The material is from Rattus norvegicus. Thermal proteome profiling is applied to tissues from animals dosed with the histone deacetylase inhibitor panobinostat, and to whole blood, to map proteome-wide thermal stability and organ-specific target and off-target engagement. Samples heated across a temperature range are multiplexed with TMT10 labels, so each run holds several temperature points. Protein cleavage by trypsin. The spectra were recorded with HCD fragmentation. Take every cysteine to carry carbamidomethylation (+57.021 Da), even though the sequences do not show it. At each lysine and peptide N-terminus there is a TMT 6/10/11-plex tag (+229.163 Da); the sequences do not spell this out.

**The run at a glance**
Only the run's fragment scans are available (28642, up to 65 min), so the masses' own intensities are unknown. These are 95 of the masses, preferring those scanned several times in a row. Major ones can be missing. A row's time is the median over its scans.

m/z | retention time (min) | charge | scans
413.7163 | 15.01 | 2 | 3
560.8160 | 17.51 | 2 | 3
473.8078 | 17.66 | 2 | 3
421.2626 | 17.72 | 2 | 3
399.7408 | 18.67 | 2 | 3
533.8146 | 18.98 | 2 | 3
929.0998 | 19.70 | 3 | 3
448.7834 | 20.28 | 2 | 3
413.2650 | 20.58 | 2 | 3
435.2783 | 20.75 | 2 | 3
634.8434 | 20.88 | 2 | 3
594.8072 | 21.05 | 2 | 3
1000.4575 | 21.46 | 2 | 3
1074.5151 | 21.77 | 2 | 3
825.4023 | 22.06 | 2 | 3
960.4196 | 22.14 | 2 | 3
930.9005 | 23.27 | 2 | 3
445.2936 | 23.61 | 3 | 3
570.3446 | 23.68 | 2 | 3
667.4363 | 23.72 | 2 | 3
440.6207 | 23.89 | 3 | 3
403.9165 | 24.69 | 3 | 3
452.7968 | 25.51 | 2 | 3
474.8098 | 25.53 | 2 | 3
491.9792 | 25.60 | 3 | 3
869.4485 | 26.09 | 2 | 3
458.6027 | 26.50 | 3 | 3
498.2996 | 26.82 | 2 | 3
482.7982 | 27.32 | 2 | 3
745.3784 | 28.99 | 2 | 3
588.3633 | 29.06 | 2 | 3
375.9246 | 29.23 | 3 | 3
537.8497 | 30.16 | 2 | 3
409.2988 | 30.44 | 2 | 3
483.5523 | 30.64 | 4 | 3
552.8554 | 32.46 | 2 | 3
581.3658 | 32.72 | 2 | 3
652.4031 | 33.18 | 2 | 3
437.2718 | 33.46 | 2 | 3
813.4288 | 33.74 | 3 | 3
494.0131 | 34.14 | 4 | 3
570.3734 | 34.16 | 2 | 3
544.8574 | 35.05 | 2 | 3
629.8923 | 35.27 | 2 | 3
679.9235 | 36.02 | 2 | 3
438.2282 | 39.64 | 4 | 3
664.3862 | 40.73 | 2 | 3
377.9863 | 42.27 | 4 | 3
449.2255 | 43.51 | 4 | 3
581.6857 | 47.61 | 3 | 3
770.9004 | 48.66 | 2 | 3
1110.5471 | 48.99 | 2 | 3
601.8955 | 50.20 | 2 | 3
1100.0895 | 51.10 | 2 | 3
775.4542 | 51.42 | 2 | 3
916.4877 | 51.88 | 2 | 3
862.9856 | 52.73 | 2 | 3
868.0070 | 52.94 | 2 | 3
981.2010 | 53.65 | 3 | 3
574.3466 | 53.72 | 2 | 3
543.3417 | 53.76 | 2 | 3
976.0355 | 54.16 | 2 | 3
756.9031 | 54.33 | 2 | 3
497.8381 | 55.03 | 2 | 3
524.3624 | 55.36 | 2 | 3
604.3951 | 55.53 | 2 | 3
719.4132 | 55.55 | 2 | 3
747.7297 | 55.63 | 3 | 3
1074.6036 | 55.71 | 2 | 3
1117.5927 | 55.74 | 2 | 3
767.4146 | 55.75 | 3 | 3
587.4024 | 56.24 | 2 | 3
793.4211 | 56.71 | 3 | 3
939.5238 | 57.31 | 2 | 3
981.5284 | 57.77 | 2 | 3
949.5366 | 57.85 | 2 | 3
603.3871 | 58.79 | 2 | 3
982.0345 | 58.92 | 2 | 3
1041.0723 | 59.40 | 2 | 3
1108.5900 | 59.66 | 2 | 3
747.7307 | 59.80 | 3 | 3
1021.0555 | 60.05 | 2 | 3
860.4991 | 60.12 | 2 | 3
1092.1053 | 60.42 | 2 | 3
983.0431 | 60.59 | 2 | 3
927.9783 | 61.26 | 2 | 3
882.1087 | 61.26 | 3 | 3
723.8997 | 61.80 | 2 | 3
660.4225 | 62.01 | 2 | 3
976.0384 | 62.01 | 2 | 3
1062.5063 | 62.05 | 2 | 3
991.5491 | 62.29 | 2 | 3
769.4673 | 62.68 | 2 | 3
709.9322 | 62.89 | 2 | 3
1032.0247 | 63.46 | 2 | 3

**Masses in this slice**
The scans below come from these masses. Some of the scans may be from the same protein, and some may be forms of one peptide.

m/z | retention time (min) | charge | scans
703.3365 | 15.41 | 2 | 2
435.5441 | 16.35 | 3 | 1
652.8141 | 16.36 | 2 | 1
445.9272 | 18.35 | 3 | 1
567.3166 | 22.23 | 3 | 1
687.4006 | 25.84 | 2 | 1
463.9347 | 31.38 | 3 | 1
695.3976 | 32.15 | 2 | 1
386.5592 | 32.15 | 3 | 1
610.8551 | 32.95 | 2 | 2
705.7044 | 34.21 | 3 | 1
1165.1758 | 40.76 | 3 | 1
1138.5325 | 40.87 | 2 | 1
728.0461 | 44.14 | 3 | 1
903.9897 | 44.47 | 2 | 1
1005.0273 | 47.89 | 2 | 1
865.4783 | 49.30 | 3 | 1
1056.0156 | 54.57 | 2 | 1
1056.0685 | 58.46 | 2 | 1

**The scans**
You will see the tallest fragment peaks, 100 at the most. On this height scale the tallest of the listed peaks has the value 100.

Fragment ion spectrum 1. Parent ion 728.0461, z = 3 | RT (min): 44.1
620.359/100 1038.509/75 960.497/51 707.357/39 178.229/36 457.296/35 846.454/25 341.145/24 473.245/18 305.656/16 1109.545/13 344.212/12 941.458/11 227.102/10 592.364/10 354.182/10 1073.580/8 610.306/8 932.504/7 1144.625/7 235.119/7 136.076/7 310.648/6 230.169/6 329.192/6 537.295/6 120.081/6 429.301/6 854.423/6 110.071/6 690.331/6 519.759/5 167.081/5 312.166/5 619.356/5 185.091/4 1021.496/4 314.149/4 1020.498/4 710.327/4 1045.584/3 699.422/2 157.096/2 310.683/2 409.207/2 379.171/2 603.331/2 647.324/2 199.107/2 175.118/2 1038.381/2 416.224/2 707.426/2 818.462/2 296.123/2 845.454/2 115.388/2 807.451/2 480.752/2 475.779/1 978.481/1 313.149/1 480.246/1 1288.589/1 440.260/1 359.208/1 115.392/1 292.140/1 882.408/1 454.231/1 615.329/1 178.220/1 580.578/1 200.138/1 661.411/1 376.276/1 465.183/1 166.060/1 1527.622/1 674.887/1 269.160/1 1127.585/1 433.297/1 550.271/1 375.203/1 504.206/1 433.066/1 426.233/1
Peak annotations:
ion	m/z
y1 +R	175.118
y3 +PG	329.192
y4 +S	416.224
y5 +G	473.245
y6 +H	610.306
y6 2+	305.656
y7 +P	707.357
y7 2+	354.182
y8 +F	854.423
y9 +S	941.458
y10 +P	1038.509
y10 2+	519.759
y11 +A	1109.545
b1 +N	344.212
b2 +L	457.296
b3 +Y	620.359
b5 +PE	846.454
b6 +N	960.497
b7 +L	1073.580
b8 +A	1144.625
y3-NH3	312.166
y7-NH3	690.331
y10-H2O	1020.498
b3-NH3	603.331
b8-NH3	1127.585
a2	429.301
a3	592.364
a5	818.462
a6	932.504
a7	1045.584
internal PS-CO	157.096
internal PS-H2O	167.081
internal PS	185.091
internal PE-CO	199.107
internal PE	227.102
internal PH	235.119
internal PHG	292.140
internal PEN	341.145
internal PHGS	379.171
internal PENL	454.231
internal YPEN	504.206
Imm-H	110.071
Imm-F	120.081
Imm-Y	136.076
tag ion	230.169
y10-H2O M+1	1021.496
Peptide: NLYPENLAPSFPHGSPGR
Estimated confidence: almost certain
Protein: TRAF-type zinc finger domain-containing protein 1 (Trafd1, Q99MM4)

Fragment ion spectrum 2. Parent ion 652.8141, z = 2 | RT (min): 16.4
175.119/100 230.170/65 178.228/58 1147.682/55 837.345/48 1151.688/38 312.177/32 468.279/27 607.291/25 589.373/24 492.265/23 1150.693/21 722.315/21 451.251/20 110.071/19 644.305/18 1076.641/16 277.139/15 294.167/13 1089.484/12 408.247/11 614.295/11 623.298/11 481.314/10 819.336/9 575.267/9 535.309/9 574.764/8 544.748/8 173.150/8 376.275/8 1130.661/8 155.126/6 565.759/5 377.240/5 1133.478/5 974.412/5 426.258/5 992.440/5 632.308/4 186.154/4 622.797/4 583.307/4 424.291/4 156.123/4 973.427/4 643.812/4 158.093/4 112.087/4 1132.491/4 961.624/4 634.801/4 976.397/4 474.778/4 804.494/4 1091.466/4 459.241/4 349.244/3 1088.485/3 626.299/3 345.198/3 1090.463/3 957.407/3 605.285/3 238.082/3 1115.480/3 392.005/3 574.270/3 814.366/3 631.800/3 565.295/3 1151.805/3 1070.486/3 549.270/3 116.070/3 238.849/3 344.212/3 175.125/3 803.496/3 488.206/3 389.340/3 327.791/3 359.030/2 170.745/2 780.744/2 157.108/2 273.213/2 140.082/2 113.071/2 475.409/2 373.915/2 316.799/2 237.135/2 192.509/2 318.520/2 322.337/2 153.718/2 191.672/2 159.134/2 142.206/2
Peak annotations:
ion	m/z
y1 +R	175.119
y3 +HR	468.279
y4 +D	583.307
b1 +F	377.240
b2 +D	492.265
b3 +D	607.291
b4 +D	722.315
b5 +D	837.345
b6 +H	974.412
b7 2+ +R	565.759
y1-H2O	157.108
y1-NH3	158.093
y3-NH3	451.251
y4-H2O	565.295
b5-H2O	819.336
a1	349.244
precursor-H2O 2+	643.812
precursor-NH3 2+	644.305
Imm-H	110.071
Imm-R-NH3	112.087
tag ion	230.170
Peptide: FDDDDHRR
Estimated confidence: almost certain
Protein: Lupus La protein homolog (Ssb, P38656)

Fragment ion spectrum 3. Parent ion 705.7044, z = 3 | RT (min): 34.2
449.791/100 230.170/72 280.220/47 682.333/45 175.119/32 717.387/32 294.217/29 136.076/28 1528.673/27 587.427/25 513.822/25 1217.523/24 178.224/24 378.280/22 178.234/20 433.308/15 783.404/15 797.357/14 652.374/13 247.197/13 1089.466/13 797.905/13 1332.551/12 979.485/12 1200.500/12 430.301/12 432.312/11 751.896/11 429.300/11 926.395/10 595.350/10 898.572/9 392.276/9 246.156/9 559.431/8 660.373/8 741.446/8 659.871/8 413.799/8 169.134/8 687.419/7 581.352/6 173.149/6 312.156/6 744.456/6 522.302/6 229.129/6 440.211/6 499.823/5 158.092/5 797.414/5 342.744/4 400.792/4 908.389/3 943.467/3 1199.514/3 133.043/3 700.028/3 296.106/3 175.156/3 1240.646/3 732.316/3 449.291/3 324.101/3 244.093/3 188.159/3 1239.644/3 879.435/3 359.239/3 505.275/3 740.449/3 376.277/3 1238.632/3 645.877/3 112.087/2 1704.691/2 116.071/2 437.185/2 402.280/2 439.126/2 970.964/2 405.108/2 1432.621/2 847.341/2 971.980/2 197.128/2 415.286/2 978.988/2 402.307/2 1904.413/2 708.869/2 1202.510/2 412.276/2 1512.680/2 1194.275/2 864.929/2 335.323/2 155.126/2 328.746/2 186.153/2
Peak annotations:
ion	m/z
y1 +R	175.119
y2 +A	246.156
y3 +L	359.239
y4 +Y	522.302
y5 +C	682.333
y6 +D	797.357
y7 +E	926.395
y8 +Y	1089.466
y9 +Q	1217.523
y10 +D	1332.551
y12 +PV	1528.673
b1 +K	587.427
b1 2+	294.217
b2 2+ +P	342.744
b3 2+ +V	392.276
b4 +D	898.572
b4 2+	449.791
b5 2+ +Q	513.822
b6 2+ +Y	595.350
b7 2+ +E	659.871
b8 2+ +D	717.387
y1-NH3	158.092
y2-NH3	229.129
y4-NH3	505.275
y7-H2O	908.389
y9-H2O	1199.514
y9-NH3	1200.500
b8-NH3 2+	708.869
a1	559.431
precursor-NH3 3+	700.028
internal PV-CO	169.134
internal PV	197.128
internal DQ	244.093
internal CY-CO	296.106
internal PVD	312.156
internal CY	324.101
internal EDC	405.108
internal CYL	437.185
internal DCY	439.126
internal PVDQ	440.211
internal PVDQYE	732.316
Imm-R-NH3	112.087
Imm-C(cam)	133.043
Imm-Y	136.076
tag ion	230.170
b7 2+ M+1	660.373
Peptide: KPVDQYEDCYLAR
Estimated confidence: almost certain
Protein: Serotransferrin (Tf, P12346)

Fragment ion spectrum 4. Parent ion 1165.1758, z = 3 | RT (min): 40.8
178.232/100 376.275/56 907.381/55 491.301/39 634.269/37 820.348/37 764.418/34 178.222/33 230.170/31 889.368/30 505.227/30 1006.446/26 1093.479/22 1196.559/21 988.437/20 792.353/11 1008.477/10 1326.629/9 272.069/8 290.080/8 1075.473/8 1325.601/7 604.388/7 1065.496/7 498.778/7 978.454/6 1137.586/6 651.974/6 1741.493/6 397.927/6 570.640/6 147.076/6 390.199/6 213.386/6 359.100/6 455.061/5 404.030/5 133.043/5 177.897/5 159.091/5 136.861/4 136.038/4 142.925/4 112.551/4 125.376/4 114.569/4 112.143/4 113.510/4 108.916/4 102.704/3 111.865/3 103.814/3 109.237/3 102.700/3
Peak annotations:
ion	m/z
y1 +K	376.275
y2 +D	491.301
y3 +I	604.388
y4 +C	764.418
y6 +ED	1008.477
y8 +ST	1196.559
y9 +E	1325.601
b1 +C	390.199
b2 +D	505.227
b3 +E	634.269
b4 +W	820.348
b5 +S	907.381
b6 +V	1006.446
b7 +S	1093.479
b5-H2O	889.368
b6-H2O	988.437
b7-H2O	1075.473
a4	792.353
a6	978.454
internal EC-H2O	272.069
internal EC	290.080
Imm-C(cam)	133.043
Imm-W	159.091
tag ion	230.170
Peptide: CDEWSVSSNGQIECESAESTEDCIDK
Estimated confidence: almost certain
Protein: Serotransferrin (Tf, P12346)

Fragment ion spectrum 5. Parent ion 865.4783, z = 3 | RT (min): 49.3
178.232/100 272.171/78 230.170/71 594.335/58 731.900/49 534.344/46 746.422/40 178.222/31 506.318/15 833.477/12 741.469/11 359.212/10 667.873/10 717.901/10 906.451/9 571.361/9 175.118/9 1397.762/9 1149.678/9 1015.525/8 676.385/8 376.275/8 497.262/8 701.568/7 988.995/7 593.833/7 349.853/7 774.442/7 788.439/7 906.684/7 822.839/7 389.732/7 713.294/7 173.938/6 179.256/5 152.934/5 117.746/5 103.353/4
Peak annotations:
ion	m/z
y1 +K	376.275
y3 +GT	534.344
y5 +PD	746.422
y6 +C	906.451
b6 2+	594.335
b7 2+ +F	667.873
b8 2+ +Q	731.900
b9 2+ +L	788.439
tag ion	230.170
Peptide: DLKQEDFQLLCPDGTK
Estimated confidence: highly likely
Protein: Serotransferrin (Tf, P12346)

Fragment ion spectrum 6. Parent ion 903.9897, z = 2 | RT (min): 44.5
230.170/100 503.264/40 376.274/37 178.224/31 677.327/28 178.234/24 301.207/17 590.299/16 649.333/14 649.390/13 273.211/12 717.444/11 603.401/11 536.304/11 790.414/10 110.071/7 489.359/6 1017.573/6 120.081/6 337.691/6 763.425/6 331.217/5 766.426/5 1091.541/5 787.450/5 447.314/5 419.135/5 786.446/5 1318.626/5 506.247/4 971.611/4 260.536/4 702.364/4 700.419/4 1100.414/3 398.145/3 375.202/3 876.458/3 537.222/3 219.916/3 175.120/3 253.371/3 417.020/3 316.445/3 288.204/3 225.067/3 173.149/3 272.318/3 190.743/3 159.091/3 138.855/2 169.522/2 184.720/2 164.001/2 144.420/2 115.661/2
Peak annotations:
ion	m/z
y1 +K	376.274
y2 +L	489.359
y3 +N	603.401
y4 +N	717.444
y6 +NW	1017.573
b1 +A	301.207
b3 +SD	503.264
b4 +S	590.299
b5 +S	677.327
b6 +I	790.414
b10	1318.626
y4-NH3	700.419
a1	273.211
a5	649.333
Imm-W	159.091
tag ion	230.170
Peptide: ASDSSINWNNLK
Estimated confidence: almost certain
Protein: Serotransferrin (Tf, P12346)

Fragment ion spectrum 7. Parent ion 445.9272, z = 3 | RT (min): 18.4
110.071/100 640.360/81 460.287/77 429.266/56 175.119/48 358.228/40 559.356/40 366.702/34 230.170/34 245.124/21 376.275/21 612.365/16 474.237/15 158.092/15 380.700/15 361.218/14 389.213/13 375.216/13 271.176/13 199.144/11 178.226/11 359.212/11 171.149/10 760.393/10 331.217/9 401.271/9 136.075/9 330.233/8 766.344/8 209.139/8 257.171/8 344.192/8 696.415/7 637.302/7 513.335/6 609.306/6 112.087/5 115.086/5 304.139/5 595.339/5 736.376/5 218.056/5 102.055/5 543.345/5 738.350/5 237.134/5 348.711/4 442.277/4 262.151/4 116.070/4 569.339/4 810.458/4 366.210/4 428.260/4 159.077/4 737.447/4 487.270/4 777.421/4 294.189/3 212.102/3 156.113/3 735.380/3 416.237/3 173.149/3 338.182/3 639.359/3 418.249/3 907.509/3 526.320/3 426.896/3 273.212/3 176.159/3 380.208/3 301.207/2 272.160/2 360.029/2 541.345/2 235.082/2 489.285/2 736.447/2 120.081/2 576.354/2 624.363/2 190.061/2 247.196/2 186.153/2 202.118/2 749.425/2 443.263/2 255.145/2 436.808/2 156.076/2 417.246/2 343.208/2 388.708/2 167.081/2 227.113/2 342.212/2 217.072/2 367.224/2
Peak annotations:
ion	m/z
y1 +R	175.119
y2 +S	262.151
y3 +V	361.218
y4 +V	460.287
y5 +V	559.356
y6 +H	696.415
y6 2+	348.711
y7 +N	810.458
y8 +P	907.509
b1 +Q	358.228
b2 +A	429.266
b3 +P	526.320
b4 +N	640.360
b5 +H	777.421
b5 2+	389.213
y1-NH3	158.092
y2-NH3	245.124
y3-H2O	343.208
y3-NH3	344.192
y4-H2O	442.277
y4-NH3	443.263
y5-H2O	541.345
y5-H2O 2+	271.176
b5-NH3	760.393
b5-H2O 2+	380.208
b5-NH3 2+	380.700
a1	330.233
a2	401.271
a4	612.365
a5	749.425
internal VV-CO	171.149
internal VV	199.144
internal HV-CO	209.139
internal PN	212.102
internal HV	237.134
Imm-H	110.071
Imm-R-NH3	112.087
tag ion	230.170
Peptide: QAPNHVVVSR
Estimated confidence: almost certain
Protein: Serotransferrin (Tf, P12346)

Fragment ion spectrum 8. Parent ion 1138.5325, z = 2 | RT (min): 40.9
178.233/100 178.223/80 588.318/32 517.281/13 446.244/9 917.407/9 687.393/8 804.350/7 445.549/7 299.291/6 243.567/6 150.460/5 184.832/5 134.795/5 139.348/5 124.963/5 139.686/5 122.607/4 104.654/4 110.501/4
Peak annotations:
ion	m/z
y7	917.407
b2 +SE	446.244
b3 +A	517.281
b4 +A	588.318
b5 +V	687.393
Peptide: SEAAVPPEAYDEPWSQDR
Estimated confidence: highly likely
Protein: TRAF-type zinc finger domain-containing protein 1 (Trafd1, Q99MM4)

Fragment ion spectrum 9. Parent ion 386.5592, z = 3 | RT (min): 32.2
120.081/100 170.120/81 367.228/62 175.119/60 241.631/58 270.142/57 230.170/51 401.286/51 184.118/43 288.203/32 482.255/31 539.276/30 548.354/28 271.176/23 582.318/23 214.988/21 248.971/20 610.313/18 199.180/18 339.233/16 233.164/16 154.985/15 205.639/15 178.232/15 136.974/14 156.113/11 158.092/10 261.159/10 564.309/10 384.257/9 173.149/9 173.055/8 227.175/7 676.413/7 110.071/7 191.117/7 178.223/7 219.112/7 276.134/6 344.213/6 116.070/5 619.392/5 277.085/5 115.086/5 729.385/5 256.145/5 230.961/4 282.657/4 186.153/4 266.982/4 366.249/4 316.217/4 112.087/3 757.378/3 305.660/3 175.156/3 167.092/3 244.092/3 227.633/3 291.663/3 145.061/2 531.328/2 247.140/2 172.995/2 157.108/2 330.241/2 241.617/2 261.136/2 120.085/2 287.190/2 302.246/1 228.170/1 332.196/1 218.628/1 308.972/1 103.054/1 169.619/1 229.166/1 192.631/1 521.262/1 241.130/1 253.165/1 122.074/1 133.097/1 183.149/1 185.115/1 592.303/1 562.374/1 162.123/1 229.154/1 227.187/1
Peak annotations:
ion	m/z
y1 +R	175.119
y2 +I	288.203
y3 +L	401.286
y4 +F	548.354
y5 +A	619.392
y6 +G	676.413
b1 +H	367.228
b1 2+	184.118
b2 +D	482.255
b2 2+	241.631
b3 +G	539.276
b3 2+	270.142
b4 +A	610.313
b4 2+	305.660
b5 +F	757.378
y1-H2O	157.108
y1-NH3	158.092
y2-NH3	271.176
y3-NH3	384.257
y3-NH3 2+	192.631
y4-NH3	531.328
b3-H2O	521.262
b3-H2O 2+	261.136
b4-H2O	592.303
a1	339.233
a4	582.318
a5	729.385
internal DG-CO	145.061
internal DG	173.055
internal AF-CO	191.117
internal LI-CO	199.180
internal AF	219.112
internal LI	227.175
internal FL-CO	233.164
internal DGA	244.092
internal FL	261.159
internal GAF	276.134
internal AFL	332.196
Imm-H	110.071
Imm-R-NH3	112.087
Imm-F	120.081
tag ion	230.170
Peptide: HDGAFLIR
Estimated confidence: almost certain
Protein: Growth factor receptor-bound protein 2 (Grb2, P62994)

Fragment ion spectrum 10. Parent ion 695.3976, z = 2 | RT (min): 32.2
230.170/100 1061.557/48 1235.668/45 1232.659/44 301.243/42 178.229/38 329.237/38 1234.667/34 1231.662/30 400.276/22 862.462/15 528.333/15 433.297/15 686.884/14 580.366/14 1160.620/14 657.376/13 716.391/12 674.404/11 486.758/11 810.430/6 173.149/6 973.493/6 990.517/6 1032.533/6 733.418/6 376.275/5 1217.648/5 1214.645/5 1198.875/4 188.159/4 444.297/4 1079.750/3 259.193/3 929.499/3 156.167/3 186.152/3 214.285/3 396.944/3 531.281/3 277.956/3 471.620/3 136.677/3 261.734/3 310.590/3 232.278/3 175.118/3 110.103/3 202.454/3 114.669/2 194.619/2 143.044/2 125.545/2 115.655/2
Peak annotations:
ion	m/z
y1 +K	376.275
y2 +G	433.297
y3 +F	580.366
y4 +H[+15.9949]	733.418
y5 +E	862.462
y6 +Q	990.517
y7 +A	1061.557
y7 2+	531.281
b1 +V	329.237
b2 +A	400.276
b3 +Q	528.333
b4 +E	657.376
b5 +H[+15.9949]	810.430
y4-NH3	716.391
y6-NH3	973.493
y6-H2O 2+	486.758
a1	301.243
precursor-NH3 2+	686.884
tag ion	230.170
Peptide: VAQEH[+15.9949]FGK
Estimated confidence: highly likely
Protein: Serotransferrin (Tf, P12346)

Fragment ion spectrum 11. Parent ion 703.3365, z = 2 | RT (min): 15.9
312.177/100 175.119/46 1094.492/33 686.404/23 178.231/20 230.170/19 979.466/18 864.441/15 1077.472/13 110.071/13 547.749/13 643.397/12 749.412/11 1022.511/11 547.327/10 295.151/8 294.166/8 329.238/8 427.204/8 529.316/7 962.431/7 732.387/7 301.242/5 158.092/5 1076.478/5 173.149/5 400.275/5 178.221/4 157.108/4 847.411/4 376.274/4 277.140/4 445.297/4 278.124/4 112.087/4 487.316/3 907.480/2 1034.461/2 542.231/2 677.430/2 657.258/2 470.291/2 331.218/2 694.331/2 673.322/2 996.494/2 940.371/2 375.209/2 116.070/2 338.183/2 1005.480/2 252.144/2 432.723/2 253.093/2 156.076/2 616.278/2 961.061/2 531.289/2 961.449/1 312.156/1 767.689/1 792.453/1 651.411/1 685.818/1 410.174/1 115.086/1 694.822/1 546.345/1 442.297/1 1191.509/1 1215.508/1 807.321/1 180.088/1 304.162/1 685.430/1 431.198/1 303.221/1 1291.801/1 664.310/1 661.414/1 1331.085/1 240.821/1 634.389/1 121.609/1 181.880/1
Peak annotations:
ion	m/z
y1 +R	175.119
y2 +H	312.177
y3 +D	427.204
y4 +D	542.231
y5 +D	657.258
b1 +T	331.218
b2 +R	487.316
b3 +F	634.389
b4 +D	749.412
b4 2+	375.209
b5 +D	864.441
b5 2+	432.723
b6 +D	979.466
b7 +D	1094.492
b7 2+	547.749
b8 2+ +H	616.278
y1-H2O	157.108
y1-NH3	158.092
y2-H2O	294.166
y2-NH3	295.151
y3-NH3	410.174
b2-NH3	470.291
b4-NH3	732.387
b5-NH3	847.411
b6-H2O	961.449
b6-NH3	962.431
b7-H2O	1076.478
b7-NH3	1077.472
a1	303.221
precursor-H2O 2+	694.331
precursor-NH3 2+	694.822
internal DH	253.093
Imm-H	110.071
Imm-R-NH3	112.087
tag ion	230.170
Peptide: TRFDDDDHR
Estimated confidence: almost certain
Protein: Lupus La protein homolog (Ssb, P38656)

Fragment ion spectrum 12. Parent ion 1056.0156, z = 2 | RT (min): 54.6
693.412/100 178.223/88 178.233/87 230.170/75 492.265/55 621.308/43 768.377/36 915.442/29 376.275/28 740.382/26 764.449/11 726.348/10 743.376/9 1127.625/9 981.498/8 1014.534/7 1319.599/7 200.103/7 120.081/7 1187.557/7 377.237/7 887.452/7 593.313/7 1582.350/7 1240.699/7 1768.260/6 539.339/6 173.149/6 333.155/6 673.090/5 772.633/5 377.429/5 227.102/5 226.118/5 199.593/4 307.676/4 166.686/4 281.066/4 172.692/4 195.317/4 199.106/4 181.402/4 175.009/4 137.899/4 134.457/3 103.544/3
Peak annotations:
ion	m/z
y1 +K	376.275
y2 +Y	539.339
y4 +PG	693.412
y5 +A	764.449
y7 +GC	981.498
b1 +F	377.237
b2 +D	492.265
b3 +E	621.308
b4 +F	768.377
b5 +F	915.442
b8 +SQG	1187.557
a3	593.313
a4	740.382
a5	887.452
internal APG	226.118
Imm-F	120.081
tag ion	230.170
Peptide: FDEFFSQGCAPGYK
Estimated confidence: almost certain
Protein: Serotransferrin (Tf, P12346)

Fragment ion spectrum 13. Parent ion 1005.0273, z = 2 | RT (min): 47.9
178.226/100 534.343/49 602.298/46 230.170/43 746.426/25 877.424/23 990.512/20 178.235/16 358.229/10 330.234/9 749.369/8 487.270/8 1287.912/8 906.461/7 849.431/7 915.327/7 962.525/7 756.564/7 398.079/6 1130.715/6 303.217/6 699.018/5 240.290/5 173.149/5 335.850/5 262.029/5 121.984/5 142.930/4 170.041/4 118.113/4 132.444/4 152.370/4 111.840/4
Against scan 5, this peptide measures about 585.37 Da lighter. Recurring here: scan 5's y3, y5 and y6.
Peak annotations:
ion	m/z
y3 +GTK	534.343
y5 +PD	746.426
y6 +C	906.461
b1 +Q	358.229
b2 +E	487.270
b3 +D	602.298
b4 +F	749.369
b5 +Q	877.424
b6 +L	990.512
a1	330.234
a5	849.431
tag ion	230.170
Peptide: QEDFQLLCPDGTK
Estimated confidence: almost certain
Protein: Serotransferrin (Tf, P12346)

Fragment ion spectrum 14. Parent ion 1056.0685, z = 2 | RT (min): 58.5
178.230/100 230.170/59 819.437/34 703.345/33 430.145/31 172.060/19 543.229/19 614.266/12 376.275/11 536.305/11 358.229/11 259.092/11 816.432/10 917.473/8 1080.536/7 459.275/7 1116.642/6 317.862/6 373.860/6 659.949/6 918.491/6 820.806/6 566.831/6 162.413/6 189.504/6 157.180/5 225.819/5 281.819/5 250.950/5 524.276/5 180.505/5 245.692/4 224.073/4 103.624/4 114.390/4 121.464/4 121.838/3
Peak annotations:
ion	m/z
y1 +K	376.275
y2 +C	536.305
y4 +PW	819.437
b1 +Q	358.229
b4 +ESE	703.345
b5 +I	816.432
b6 +T	917.473
b7 +Y	1080.536
a2	459.275
tag ion	230.170
Peptide: QESEITYLVPWCK
Estimated confidence: almost certain
Protein: NIPSNAP domain-containing protein (Nipsnap3a, D3ZU73)

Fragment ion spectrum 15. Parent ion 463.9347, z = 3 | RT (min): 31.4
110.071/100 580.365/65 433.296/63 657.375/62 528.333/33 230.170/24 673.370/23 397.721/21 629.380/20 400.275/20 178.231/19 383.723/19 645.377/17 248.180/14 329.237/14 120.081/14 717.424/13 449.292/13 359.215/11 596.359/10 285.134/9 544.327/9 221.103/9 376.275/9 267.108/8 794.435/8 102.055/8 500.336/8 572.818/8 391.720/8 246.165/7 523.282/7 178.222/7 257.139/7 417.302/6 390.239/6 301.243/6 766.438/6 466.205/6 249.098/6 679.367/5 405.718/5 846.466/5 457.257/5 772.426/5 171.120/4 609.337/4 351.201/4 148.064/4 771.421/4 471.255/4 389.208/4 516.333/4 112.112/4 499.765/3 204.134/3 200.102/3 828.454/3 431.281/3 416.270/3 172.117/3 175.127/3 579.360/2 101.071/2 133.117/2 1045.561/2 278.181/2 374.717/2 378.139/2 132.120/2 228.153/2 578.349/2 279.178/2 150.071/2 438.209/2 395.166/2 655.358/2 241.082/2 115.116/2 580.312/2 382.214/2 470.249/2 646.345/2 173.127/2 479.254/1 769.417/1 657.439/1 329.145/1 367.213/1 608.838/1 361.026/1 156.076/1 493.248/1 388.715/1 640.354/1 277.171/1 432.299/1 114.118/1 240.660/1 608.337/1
Peak annotations: none
Peptide: none found

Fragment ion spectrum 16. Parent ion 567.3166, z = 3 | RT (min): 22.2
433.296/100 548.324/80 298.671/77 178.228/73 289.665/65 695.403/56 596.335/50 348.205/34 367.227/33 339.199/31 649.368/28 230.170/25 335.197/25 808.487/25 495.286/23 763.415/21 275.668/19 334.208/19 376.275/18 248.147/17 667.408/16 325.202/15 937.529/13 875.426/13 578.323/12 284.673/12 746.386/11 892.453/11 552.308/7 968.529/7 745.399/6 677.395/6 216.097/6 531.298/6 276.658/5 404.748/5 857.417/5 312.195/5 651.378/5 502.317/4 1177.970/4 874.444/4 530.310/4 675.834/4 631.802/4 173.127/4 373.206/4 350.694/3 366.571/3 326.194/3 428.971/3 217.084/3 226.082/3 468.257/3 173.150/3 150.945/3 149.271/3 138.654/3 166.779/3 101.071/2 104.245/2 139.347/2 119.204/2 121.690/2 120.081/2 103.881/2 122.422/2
Peak annotations:
ion	m/z
y1 +K	376.275
y2 +G	433.296
y3 +N[+0.9840]	548.324
y4 +T	649.368
y5 +N	763.415
y6 +E	892.453
b1 +H	367.227
b2 +Q	495.286
b2 2+	248.147
b3 +T	596.335
b3 2+	298.671
b4 +V	695.403
b4 2+	348.205
b5 +L	808.487
b5 2+	404.748
b6 +E	937.529
y3-H2O	530.310
y3-NH3	531.298
y5-H2O	745.399
y5-NH3	746.386
y5-H2O 2+	373.206
y6-H2O	874.444
y6-NH3	875.426
b3-H2O	578.323
b3-H2O 2+	289.665
b4-H2O	677.395
b4-H2O 2+	339.199
a4	667.408
internal NT	216.097
Imm-Q	101.071
tag ion	230.170
Peptide: HQTVLENTN[+0.9840]GK
Estimated confidence: almost certain
Protein: Serotransferrin (Tf, P12346)

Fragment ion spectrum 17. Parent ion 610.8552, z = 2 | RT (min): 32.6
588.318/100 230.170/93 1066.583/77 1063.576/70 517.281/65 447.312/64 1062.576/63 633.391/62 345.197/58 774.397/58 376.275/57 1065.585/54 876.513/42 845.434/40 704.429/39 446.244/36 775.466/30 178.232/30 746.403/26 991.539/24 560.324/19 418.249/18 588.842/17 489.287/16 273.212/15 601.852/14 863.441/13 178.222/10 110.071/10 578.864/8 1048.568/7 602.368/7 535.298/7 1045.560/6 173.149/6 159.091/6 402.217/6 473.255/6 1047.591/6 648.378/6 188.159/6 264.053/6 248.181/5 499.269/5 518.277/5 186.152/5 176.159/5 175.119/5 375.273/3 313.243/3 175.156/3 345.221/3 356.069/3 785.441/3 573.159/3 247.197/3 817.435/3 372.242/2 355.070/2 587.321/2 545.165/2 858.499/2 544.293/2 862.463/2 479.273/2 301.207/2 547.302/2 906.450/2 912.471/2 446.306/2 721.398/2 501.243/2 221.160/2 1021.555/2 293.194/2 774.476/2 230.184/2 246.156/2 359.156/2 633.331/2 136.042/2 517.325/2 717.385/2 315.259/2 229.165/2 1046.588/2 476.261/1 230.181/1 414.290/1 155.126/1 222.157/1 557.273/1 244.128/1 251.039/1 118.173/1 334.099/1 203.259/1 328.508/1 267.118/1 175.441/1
Peak annotations:
ion	m/z
y1 +K	376.275
y2 +A	447.312
y3 +W	633.391
y4 +A	704.429
y5 +A	775.466
y6 +T	876.513
b1 +N[+0.9840]	345.197
b2 +T	446.244
b3 +A	517.281
b4 +A	588.318
b5 +W	774.397
b6 +A	845.434
y6-H2O	858.499
b3-H2O	499.269
a2	418.249
a3	489.287
a4	560.324
a5	746.403
a6	817.435
precursor-H2O 2+	601.852
internal TAA	244.128
Imm-W	159.091
tag ion	230.170
Peptide: N[+0.9840]TAAWAK
Estimated confidence: almost certain
Protein: Serotransferrin (Tf, P12346)

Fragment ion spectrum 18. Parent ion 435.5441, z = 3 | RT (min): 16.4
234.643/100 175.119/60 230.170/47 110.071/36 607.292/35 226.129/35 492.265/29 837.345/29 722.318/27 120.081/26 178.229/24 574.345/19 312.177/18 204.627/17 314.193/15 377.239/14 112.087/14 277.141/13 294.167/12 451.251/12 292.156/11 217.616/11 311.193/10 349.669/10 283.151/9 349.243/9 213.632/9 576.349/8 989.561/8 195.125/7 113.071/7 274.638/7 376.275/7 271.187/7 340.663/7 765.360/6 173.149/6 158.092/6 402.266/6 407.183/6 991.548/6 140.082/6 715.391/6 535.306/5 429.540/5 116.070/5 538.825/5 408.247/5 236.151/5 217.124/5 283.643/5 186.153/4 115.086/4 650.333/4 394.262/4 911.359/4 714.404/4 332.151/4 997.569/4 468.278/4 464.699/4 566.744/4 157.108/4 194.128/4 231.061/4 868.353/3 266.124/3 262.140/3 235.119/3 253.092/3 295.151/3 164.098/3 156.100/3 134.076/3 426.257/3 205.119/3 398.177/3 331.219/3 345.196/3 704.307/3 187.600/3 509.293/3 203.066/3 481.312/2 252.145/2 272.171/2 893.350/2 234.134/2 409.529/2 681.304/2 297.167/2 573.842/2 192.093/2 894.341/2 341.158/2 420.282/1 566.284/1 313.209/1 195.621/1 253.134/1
The same neutral mass as scan 2, at another charge and at about the same time. Shared peaks include scan 2's b1, b2, b3, b4, b5, y1 and y3.
Peak annotations:
ion	m/z
y1 +R	175.119
y2 +R	331.219
y3 +H	468.278
y3 2+	234.643
y4 2+ +D	292.156
y5 2+ +D	349.669
y6 2+ +D	407.183
y7 2+ +D	464.699
b1 +F	377.239
b2 +D	492.265
b3 +D	607.292
b4 +D	722.318
b5 +D	837.345
y1-H2O	157.108
y1-NH3	158.092
y2-H2O	313.209
y2-NH3	314.193
y3-NH3	451.251
y3-NH3 2+	226.129
y4-NH3	566.284
y4-H2O 2+	283.151
y4-NH3 2+	283.643
y5-NH3	681.304
y5-H2O 2+	340.663
y5-NH3 2+	341.158
y6-H2O 2+	398.177
y7-NH3	911.359
b4-H2O	704.307
a1	349.243
precursor-H2O 3+	429.540
internal DD-CO	203.066
internal DD	231.061
internal DH	253.092
internal HR	294.167
Imm-H	110.071
Imm-R-NH3	112.087
Imm-F	120.081
tag ion	230.170
Peptide: FDDDDHRR
Estimated confidence: almost certain
Protein: Lupus La protein homolog (Ssb, P38656)

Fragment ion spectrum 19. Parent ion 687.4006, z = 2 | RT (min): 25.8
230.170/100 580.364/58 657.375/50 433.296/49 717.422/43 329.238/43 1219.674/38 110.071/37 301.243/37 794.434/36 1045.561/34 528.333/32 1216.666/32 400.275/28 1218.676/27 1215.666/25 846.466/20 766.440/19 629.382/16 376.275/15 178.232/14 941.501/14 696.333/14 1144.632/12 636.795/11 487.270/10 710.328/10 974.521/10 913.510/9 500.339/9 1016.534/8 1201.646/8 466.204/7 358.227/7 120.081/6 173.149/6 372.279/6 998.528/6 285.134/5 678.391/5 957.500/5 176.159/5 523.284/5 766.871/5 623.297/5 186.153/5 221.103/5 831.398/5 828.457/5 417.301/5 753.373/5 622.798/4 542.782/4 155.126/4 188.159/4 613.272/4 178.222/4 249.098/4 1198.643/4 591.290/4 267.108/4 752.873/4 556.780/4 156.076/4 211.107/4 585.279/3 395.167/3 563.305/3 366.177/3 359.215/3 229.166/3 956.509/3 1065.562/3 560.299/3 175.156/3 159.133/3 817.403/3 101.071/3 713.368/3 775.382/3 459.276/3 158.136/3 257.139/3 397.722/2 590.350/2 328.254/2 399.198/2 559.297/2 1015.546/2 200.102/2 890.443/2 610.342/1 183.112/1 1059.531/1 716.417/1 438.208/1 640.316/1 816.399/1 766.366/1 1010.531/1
Against scan 10, this peptide measures about 15.99 Da lighter. Recurring here: that scan's b1, b2, b3, b4, y1, y2 and y3. Shifted by that mass: that scan's b5 to 794.434, y4 to 717.422, y5 to 846.466, y6 to 974.521, y7 to 1045.561.
Peak annotations:
ion	m/z
y1 +K	376.275
y2 +G	433.296
y3 +F	580.364
y4 +H	717.422
y4 2+	359.215
y5 +E	846.466
y6 +Q	974.521
y7 +A	1045.561
y7 2+	523.284
b1 +V	329.238
b2 +A	400.275
b3 +Q	528.333
b4 +E	657.375
b5 +H	794.434
b5 2+	397.722
b6 +F	941.501
b7 +G	998.528
y5-H2O	828.457
y6-H2O	956.509
y6-NH3	957.500
a1	301.243
a2	372.279
a3	500.339
a4	629.382
a5	766.440
a6	913.510
precursor-H2O 2+	678.391
internal AQ	200.102
internal EH-H2O	249.098
internal HF-CO	257.139
internal EH	267.108
internal HF	285.134
internal QEH	395.167
internal AQEH	466.204
Imm-Q	101.071
Imm-H	110.071
Imm-F	120.081
tag ion	230.170
Peptide: VAQEHFGK
Estimated confidence: almost certain
Protein: Serotransferrin (Tf, P12346)

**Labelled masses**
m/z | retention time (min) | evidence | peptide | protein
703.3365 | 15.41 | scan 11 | TRFDDDDHR | Ssb
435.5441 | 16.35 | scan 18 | FDDDDHRR | Ssb
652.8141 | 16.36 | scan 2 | FDDDDHRR | Ssb
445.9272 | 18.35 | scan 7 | QAPNHVVVSR | Tf
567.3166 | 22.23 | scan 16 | HQTVLENTN[+0.9840]GK | Tf
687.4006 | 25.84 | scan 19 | VAQEHFGK | Tf
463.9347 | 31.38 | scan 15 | unknown | -
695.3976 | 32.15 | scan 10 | VAQEH[+15.9949]FGK | Tf
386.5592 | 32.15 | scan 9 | HDGAFLIR | Grb2
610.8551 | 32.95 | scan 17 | N[+0.9840]TAAWAK | Tf
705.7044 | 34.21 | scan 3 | KPVDQYEDCYLAR | Tf
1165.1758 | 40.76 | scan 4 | CDEWSVSSNGQIECESAESTEDCIDK | Tf
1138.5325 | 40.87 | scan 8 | SEAAVPPEAYDEPWSQDR | Trafd1
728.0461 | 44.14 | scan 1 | NLYPENLAPSFPHGSPGR | Trafd1
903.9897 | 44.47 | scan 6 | ASDSSINWNNLK | Tf
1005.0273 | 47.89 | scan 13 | QEDFQLLCPDGTK | Tf
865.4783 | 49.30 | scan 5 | DLKQEDFQLLCPDGTK | Tf
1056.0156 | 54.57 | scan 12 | FDEFFSQGCAPGYK | Tf
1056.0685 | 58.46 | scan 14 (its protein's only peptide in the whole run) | QESEITYLVPWCK | Nipsnap3a (rests on one peptide)

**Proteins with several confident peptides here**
- Scans 1 and 8: 2 peptides of TRAF-type zinc finger domain-containing protein 1 (Trafd1, Q99MM4). These scans cover residues 144-161 and 517-534 of its 576 residues.
- Scans 2, 11 and 18: 2 peptides of Lupus La protein homolog (Ssb, P38656). These scans cover residues 377-386 of its 415 residues.
- Scans 3, 4, 5, 6, 7, 10, 12, 13, 16, 17 and 19: 10 peptides of Serotransferrin (Tf, P12346). These scans cover residues 252-264, 288-295, 373-398, 455-466, 497-510, 554-587 and 600-609 of its 698 residues.